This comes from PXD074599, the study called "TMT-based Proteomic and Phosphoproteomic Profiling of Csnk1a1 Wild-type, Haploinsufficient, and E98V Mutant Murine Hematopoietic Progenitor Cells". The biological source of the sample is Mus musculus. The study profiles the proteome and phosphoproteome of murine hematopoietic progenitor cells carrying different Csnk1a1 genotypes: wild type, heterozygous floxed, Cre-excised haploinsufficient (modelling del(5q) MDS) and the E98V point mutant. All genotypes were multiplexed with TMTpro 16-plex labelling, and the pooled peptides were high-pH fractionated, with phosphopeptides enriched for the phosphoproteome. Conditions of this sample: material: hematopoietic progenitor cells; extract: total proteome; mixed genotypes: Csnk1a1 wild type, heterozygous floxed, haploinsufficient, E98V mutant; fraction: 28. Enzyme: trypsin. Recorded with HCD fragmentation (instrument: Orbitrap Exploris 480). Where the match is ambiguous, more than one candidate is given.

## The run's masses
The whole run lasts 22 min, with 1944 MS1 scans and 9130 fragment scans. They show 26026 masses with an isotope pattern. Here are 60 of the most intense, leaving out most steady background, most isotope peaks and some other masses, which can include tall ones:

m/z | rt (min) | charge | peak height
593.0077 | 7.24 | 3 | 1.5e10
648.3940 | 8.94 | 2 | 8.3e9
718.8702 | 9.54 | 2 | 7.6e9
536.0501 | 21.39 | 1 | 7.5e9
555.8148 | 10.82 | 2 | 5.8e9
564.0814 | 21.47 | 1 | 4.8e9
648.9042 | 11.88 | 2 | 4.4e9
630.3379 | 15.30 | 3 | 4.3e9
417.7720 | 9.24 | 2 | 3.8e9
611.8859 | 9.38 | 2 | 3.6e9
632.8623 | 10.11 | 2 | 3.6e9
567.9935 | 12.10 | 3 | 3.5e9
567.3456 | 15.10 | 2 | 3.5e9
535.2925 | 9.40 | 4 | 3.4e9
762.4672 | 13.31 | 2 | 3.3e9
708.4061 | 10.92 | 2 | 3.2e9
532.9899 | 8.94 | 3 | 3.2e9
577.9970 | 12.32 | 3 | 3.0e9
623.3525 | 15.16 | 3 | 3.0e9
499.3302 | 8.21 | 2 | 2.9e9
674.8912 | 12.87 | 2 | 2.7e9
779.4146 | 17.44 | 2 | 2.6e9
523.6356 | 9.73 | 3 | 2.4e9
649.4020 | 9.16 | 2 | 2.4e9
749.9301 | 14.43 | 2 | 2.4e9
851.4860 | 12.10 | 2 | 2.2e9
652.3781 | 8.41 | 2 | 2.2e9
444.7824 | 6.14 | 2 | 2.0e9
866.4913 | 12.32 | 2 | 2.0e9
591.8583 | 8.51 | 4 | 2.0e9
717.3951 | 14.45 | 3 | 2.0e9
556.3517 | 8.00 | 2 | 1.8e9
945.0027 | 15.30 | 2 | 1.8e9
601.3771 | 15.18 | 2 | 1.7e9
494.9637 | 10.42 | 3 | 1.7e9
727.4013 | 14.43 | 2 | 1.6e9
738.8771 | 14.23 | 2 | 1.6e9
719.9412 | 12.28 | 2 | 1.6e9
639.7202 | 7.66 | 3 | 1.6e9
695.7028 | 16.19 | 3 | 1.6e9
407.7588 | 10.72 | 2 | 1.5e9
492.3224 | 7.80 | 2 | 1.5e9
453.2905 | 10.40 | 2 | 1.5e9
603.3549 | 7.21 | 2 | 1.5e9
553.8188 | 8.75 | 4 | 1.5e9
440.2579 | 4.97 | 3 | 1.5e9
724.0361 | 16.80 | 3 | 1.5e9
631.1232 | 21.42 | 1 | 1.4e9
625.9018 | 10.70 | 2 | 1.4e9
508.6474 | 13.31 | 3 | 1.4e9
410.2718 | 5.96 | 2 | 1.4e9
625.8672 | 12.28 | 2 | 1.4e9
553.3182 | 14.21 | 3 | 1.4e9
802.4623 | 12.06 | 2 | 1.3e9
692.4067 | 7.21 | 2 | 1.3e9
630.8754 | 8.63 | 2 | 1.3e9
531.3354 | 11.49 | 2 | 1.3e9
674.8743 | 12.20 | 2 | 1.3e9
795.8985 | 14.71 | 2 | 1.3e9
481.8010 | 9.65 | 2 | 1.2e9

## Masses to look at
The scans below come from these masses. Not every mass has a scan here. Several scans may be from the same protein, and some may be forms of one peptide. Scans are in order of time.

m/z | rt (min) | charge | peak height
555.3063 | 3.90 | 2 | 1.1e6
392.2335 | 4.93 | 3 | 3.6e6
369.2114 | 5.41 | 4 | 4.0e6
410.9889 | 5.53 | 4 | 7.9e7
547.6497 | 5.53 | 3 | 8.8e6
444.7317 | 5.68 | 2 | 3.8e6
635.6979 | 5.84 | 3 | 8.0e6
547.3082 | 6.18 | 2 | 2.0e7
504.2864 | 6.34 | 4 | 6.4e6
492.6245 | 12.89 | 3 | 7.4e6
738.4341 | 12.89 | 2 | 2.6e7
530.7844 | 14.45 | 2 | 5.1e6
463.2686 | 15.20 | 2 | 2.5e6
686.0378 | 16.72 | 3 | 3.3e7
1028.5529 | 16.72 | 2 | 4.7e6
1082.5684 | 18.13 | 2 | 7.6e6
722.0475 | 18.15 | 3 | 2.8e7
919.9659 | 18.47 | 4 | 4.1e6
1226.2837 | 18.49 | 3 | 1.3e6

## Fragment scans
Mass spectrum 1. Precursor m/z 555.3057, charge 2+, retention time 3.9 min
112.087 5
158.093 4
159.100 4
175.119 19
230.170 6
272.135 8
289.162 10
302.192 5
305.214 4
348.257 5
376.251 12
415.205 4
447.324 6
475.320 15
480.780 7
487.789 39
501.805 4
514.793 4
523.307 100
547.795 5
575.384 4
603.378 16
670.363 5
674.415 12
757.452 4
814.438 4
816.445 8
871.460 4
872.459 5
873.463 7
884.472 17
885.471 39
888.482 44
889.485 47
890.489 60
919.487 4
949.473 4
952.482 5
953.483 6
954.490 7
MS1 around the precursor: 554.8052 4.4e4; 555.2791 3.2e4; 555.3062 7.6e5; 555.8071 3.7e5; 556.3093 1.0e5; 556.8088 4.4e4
First choice: [+304.2071]-AVQAM[+15.9949]NR 99%
Source protein: Guanylate kinase (Guk1, Q64520)
Fragment ions: {"175.119": "y1", "289.162": "y2", "376.251": "b1", "475.320": "b2", "603.378": "b3", "674.415": "b4", "158.093": "y1-NH3", "272.135": "y2-NH3", "670.363": "y6-CH4SO", "757.452": "b5-CH4SO", "348.257": "a1", "447.324": "a2", "575.384": "a3", "523.307": "prec-CH4SO^2+", "112.087": "immonium R-NH3", "305.214": "intact tag"}

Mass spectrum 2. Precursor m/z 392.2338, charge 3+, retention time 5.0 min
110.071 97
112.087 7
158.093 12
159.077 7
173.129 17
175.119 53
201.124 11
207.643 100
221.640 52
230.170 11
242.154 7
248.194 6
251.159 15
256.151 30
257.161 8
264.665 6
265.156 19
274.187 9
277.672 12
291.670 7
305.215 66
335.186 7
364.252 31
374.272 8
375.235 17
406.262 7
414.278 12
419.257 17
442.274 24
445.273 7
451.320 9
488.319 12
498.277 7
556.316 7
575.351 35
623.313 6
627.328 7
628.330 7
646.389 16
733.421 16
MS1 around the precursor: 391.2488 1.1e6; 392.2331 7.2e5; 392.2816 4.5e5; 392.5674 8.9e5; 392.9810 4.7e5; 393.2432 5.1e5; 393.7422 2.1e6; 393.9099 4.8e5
First choice: [+304.2071]-HSASLTVR 99%
Source protein: Non-POU domain-containing octamer-binding protein (Nono, Q99K48)
Fragment ions: {"175.119": "y1", "274.187": "y2", "375.235": "y3", "488.319": "y4", "575.351": "y5", "646.389": "y6", "733.421": "y7", "442.274": "b1", "221.640": "b1^2+", "265.156": "b2^2+", "158.093": "y1-NH3", "257.161": "y2-NH3", "256.151": "b2-H2O^2+", "291.670": "b3-H2O^2+", "335.186": "b4-H2O^2+", "414.278": "a1", "159.077": "int(SA)", "173.129": "int(SL-CO)", "201.124": "int(SL)", "110.071": "immonium H", "112.087": "immonium R-NH3", "305.215": "intact tag"}

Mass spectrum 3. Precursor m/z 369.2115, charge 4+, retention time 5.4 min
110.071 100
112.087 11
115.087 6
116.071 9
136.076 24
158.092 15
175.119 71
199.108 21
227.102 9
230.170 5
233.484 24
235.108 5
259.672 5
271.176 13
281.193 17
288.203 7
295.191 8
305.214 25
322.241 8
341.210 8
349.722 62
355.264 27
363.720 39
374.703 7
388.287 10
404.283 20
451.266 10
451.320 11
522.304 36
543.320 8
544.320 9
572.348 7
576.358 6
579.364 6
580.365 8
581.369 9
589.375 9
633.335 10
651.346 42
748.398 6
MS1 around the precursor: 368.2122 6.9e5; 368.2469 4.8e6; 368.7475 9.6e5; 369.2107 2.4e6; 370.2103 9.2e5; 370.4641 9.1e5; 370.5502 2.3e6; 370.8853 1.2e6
First choice: [+304.2071]-RGAHPEAYLR 99%
Source protein: N-acetylglucosamine-6-phosphate deacetylase (Amdhd2, Q8JZV7)
Fragment ions: {"175.119": "y1", "288.203": "y2", "451.266": "y3", "522.304": "y4", "651.346": "y5", "748.398": "y6", "374.703": "y6^2+", "259.672": "b2^2+", "589.375": "b3", "295.191": "b3^2+", "363.720": "b4^2+", "158.092": "y1-NH3", "271.176": "y2-NH3", "633.335": "y5-H2O", "572.348": "b3-NH3", "199.108": "int(PE-CO)", "227.102": "int(PE)", "235.108": "int(AY)", "110.071": "immonium H", "112.087": "immonium R-NH3", "136.076": "immonium Y", "305.214": "intact tag"}

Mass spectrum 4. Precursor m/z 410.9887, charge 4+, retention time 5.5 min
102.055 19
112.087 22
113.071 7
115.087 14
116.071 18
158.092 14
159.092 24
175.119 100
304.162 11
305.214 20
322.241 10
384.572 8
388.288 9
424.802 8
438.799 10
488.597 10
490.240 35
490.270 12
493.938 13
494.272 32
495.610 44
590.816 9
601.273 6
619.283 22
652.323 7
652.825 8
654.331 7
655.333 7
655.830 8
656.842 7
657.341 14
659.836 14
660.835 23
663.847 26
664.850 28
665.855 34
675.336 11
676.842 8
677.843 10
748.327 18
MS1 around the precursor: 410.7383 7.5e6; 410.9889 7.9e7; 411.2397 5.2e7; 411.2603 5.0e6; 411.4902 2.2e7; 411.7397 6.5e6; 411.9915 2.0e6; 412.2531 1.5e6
First choice: [+304.2071]-RK[+304.2071]EEWER 99%
Source protein: Zinc finger CCCH domain-containing protein 18 (Zc3h18, Q0P678)
Fragment ions: {"175.119": "y1", "304.162": "y2", "490.240": "y3", "619.283": "y4", "748.327": "y5", "590.816": "y6^2+", "384.572": "b4^3+", "158.092": "y1-NH3", "601.273": "y4-H2O", "438.799": "b2-NH3^2+", "102.055": "immonium E", "112.087": "immonium R-NH3", "159.092": "immonium W", "305.214": "intact tag"}

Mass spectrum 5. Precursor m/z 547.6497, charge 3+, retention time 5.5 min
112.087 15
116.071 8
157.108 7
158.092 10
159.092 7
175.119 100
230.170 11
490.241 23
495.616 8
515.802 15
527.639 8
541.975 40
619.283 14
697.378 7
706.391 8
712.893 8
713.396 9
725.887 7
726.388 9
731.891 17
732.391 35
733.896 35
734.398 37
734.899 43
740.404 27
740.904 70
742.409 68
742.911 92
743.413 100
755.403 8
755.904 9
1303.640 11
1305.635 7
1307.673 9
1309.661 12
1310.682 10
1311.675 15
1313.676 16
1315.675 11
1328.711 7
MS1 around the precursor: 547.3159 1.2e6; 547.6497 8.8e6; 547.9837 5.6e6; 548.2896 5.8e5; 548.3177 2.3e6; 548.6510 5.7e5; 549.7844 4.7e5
Same neutral mass as scan 4, at another charge and at about the same time. The peaks in common include scan 4's y1, y3 and y4.
First choice: [+304.2071]-RK[+304.2071]EEWER 95%
Source protein: Zinc finger CCCH domain-containing protein 18 (Zc3h18, Q0P678)
Fragment ions: {"175.119": "y1", "490.241": "y3", "619.283": "y4", "157.108": "y1-H2O", "158.092": "y1-NH3", "541.975": "prec-NH3^3+", "112.087": "immonium R-NH3", "159.092": "immonium W"}

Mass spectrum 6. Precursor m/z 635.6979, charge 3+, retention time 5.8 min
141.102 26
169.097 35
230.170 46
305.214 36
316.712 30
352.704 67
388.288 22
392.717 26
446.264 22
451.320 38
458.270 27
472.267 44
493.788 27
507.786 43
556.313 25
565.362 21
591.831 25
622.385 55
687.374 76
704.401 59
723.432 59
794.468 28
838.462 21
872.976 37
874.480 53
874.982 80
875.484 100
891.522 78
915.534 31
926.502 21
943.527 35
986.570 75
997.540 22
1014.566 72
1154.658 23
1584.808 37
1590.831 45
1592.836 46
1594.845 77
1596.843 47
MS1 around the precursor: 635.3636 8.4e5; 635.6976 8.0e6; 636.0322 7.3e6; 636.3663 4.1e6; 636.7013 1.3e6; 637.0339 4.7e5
First choice: unknown

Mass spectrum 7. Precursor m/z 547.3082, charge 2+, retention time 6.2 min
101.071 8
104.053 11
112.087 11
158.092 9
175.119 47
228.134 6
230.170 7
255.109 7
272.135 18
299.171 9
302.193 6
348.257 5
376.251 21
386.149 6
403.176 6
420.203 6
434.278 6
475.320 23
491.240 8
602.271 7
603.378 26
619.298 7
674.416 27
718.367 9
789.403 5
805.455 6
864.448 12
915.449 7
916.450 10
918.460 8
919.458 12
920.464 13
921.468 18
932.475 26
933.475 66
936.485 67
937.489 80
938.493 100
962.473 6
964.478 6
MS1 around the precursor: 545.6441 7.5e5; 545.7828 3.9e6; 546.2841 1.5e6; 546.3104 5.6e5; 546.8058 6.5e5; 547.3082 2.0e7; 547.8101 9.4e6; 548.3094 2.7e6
Compared with scan 1, this peptide measures about 15.99 Da lighter. The peaks in common include that scan's b1, b2, b3, b4 and y1.
First choice: [+304.2071]-AVQAMNR 99%
Source protein: Guanylate kinase (Guk1, Q64520)
Fragment ions: {"175.119": "y1", "420.203": "y3", "491.240": "y4", "619.298": "y5", "718.367": "y6", "376.251": "b1", "475.320": "b2", "603.378": "b3", "674.416": "b4", "805.455": "b5", "158.092": "y1-NH3", "272.135": "y2-NH3", "403.176": "y3-NH3", "602.271": "y5-NH3", "348.257": "a1", "299.171": "int(VQA)", "101.071": "immonium Q", "104.053": "immonium M", "112.087": "immonium R-NH3"}

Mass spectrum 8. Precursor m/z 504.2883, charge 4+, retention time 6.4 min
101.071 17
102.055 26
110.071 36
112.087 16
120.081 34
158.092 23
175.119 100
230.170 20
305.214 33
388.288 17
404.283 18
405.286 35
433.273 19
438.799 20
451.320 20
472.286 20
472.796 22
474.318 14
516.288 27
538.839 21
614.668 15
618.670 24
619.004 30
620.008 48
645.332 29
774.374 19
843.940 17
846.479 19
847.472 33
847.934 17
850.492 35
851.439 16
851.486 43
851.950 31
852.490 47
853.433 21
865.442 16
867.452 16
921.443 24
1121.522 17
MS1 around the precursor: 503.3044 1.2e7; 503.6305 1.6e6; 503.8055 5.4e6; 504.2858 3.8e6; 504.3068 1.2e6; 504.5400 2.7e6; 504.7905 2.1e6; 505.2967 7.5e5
First choice: [+304.2071]-RK[+304.2071]AEFEEQNVR 99%
Source protein: CGG triplet repeat-binding protein 1 (Cggbp1, Q8BHG9)
Fragment ions: {"175.119": "y1", "516.288": "y4", "645.332": "y5", "774.374": "y6", "921.443": "y7", "1121.522": "y9", "158.092": "y1-NH3", "438.799": "b2-NH3^2+", "474.318": "b3-NH3^2+", "538.839": "b4-NH3^2+", "101.071": "immonium Q", "102.055": "immonium E", "112.087": "immonium R-NH3", "120.081": "immonium F", "305.214": "intact tag"}

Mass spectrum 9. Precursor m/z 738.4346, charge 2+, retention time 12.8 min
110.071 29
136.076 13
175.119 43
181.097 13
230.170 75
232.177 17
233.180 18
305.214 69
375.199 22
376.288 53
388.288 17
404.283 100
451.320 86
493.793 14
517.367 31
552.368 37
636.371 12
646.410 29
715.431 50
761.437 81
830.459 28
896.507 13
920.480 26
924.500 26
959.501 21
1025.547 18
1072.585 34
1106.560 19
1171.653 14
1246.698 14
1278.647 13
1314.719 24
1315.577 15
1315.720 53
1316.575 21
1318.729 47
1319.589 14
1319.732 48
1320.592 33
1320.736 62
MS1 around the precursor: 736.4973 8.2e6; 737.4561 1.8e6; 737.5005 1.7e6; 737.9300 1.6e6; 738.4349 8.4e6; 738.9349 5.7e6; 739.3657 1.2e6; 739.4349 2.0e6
First choice: [+304.2071]-VLEDYTK[+304.2071] 99%
Source protein: Polyamine-transporting ATPase 13A3 (Atp13a3, Q5XF89)
Fragment ions: {"451.320": "y1", "552.368": "y2", "715.431": "y3", "830.459": "y4", "959.501": "y5", "1072.585": "y6", "404.283": "b1", "517.367": "b2", "646.410": "b3", "761.437": "b4", "924.500": "b5", "1025.547": "b6", "376.288": "a1", "896.507": "a5", "136.076": "immonium Y", "305.214": "intact tag"}

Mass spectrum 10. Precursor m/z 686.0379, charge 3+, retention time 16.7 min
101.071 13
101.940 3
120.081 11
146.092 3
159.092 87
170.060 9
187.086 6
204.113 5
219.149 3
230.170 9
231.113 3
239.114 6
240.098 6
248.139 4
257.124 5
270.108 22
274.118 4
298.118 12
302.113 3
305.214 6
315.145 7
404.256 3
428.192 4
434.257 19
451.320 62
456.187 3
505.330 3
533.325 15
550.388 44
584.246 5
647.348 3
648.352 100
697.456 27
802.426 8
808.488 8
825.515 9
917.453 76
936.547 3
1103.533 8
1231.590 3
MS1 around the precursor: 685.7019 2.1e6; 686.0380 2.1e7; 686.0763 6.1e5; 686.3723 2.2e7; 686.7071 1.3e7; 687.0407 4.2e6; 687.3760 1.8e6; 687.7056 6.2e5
First choice: [+304.2071]-EVDPGDWQQFVK[+304.2071] 99%
Source protein: Nucleolar pre-ribosomal-associated protein 1 (Urb1, Q571H0)
Fragment ions: {"451.320": "y1", "550.388": "y2", "697.456": "y3", "825.515": "y4", "434.257": "b1", "533.325": "b2", "648.352": "b3", "802.426": "b5", "917.453": "b6", "1103.533": "b7", "1231.590": "b8", "808.488": "y4-NH3", "936.547": "y5-NH3", "647.348": "y8-H2O^2+", "505.330": "a2", "257.124": "int(QQ)", "270.108": "int(DPG)", "274.118": "int(DW-CO)", "302.113": "int(DW)", "315.145": "int(WQ)", "456.187": "int(PGDW)", "584.246": "int(PGDWQ)", "101.071": "immonium Q", "120.081": "immonium F", "159.092": "immonium W", "305.214": "intact tag"}

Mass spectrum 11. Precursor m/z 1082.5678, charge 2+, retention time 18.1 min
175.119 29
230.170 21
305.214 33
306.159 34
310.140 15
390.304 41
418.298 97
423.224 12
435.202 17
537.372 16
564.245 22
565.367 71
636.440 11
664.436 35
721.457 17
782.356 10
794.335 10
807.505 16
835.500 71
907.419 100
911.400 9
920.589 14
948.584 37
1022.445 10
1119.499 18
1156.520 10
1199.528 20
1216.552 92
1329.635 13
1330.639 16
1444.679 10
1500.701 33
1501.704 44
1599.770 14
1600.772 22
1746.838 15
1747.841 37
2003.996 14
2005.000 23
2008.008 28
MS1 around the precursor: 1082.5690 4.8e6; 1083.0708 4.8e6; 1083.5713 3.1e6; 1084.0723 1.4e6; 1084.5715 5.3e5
First choice: [+304.2071]-LFVGNLPPDITEEEMR 99%
Source protein: Non-POU domain-containing octamer-binding protein (Nono, Q99K48)
Fragment ions: {"175.119": "y1", "306.159": "y2", "435.202": "y3", "564.245": "y4", "794.335": "y6", "907.419": "y7", "1022.445": "y8", "1119.499": "y9", "1216.552": "y10", "1329.635": "y11", "1500.701": "y13", "1599.770": "y14", "1746.838": "y15", "418.298": "b1", "565.367": "b2", "664.436": "b3", "721.457": "b4", "835.500": "b5", "948.584": "b6", "1199.528": "y10-NH3", "390.304": "a1", "537.372": "a2", "636.440": "a3", "807.505": "a5", "920.589": "a6", "310.140": "int(PPD)", "423.224": "int(LPPD)", "305.214": "intact tag", "1330.639": "y11 13C", "1501.704": "y13 13C", "1600.772": "y14 13C"}

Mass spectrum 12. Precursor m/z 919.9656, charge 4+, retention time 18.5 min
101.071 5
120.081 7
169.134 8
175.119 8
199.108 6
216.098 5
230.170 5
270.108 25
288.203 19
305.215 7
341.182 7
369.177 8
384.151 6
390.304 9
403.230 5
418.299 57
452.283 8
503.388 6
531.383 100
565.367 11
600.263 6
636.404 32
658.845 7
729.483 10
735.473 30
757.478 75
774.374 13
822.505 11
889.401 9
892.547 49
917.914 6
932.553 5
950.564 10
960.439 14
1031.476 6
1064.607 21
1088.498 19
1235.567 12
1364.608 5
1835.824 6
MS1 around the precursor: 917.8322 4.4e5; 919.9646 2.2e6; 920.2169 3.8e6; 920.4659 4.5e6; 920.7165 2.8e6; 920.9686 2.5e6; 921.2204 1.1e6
First choice: [+304.2071]-FLAVSQNPGDVLTPVPTGSQEFGAADQQDDLR 99%
Source protein: Golgin subfamily A member 2 (Golga2, Q921M4)
Fragment ions: {"175.119": "y1", "288.203": "y2", "403.230": "y3", "774.374": "y6", "889.401": "y7", "960.439": "y8", "1031.476": "y9", "1088.498": "y10", "1235.567": "y11", "1364.608": "y12", "917.914": "y17^2+", "452.283": "b1", "565.367": "b2", "636.404": "b3", "735.473": "b4", "822.505": "b5", "950.564": "b6", "1064.607": "b7", "932.553": "b6-H2O", "270.108": "int(PGD)", "369.177": "int(PGDV)", "384.151": "int(NPGD)", "600.263": "int(PTGSQE)", "101.071": "immonium Q", "120.081": "immonium F", "305.215": "intact tag"}

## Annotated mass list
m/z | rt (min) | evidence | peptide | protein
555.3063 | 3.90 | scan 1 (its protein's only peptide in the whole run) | [+304.2071]-AVQAM[+15.9949]NR | Guk1 (rests on one peptide)
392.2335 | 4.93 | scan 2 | [+304.2071]-HSASLTVR | Nono
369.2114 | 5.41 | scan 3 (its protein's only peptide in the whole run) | [+304.2071]-RGAHPEAYLR | Amdhd2 (rests on one peptide)
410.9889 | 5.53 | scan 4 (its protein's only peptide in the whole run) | [+304.2071]-RK[+304.2071]EEWER | Zc3h18 (rests on one peptide)
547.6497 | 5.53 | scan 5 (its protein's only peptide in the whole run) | [+304.2071]-RK[+304.2071]EEWER | Zc3h18 (rests on one peptide)
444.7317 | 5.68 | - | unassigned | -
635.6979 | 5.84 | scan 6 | unassigned | -
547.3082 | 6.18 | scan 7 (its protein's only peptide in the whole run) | [+304.2071]-AVQAMNR | Guk1 (rests on one peptide)
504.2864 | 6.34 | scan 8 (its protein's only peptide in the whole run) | [+304.2071]-RK[+304.2071]AEFEEQNVR | Cggbp1 (rests on one peptide)
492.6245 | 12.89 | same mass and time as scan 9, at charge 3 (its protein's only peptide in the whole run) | [+304.2071]-VLEDYTK[+304.2071] | Atp13a3 (rests on one peptide)
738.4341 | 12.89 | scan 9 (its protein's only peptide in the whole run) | [+304.2071]-VLEDYTK[+304.2071] | Atp13a3 (rests on one peptide)
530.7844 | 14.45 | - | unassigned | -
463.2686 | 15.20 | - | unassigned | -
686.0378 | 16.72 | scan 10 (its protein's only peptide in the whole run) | [+304.2071]-EVDPGDWQQFVK[+304.2071] | Urb1 (rests on one peptide)
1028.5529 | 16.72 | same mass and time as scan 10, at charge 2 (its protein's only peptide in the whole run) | [+304.2071]-EVDPGDWQQFVK[+304.2071] | Urb1 (rests on one peptide)
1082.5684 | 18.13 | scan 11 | [+304.2071]-LFVGNLPPDITEEEMR | Nono
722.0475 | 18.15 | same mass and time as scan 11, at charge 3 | [+304.2071]-LFVGNLPPDITEEEMR | Nono
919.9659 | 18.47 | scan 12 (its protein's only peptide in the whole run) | [+304.2071]-FLAVSQNPGDVLTPVPTGSQEFGAADQQDDLR | Golga2 (rests on one peptide)
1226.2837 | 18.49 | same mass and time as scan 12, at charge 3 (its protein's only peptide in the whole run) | [+304.2071]-FLAVSQNPGDVLTPVPTGSQEFGAADQQDDLR | Golga2 (rests on one peptide)

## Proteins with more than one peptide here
- Scans 2 and 11: 2 peptides of Non-POU domain-containing octamer-binding protein (Nono, Q99K48). These scans cover residues 78-93 and 148-155 of its 473 residues.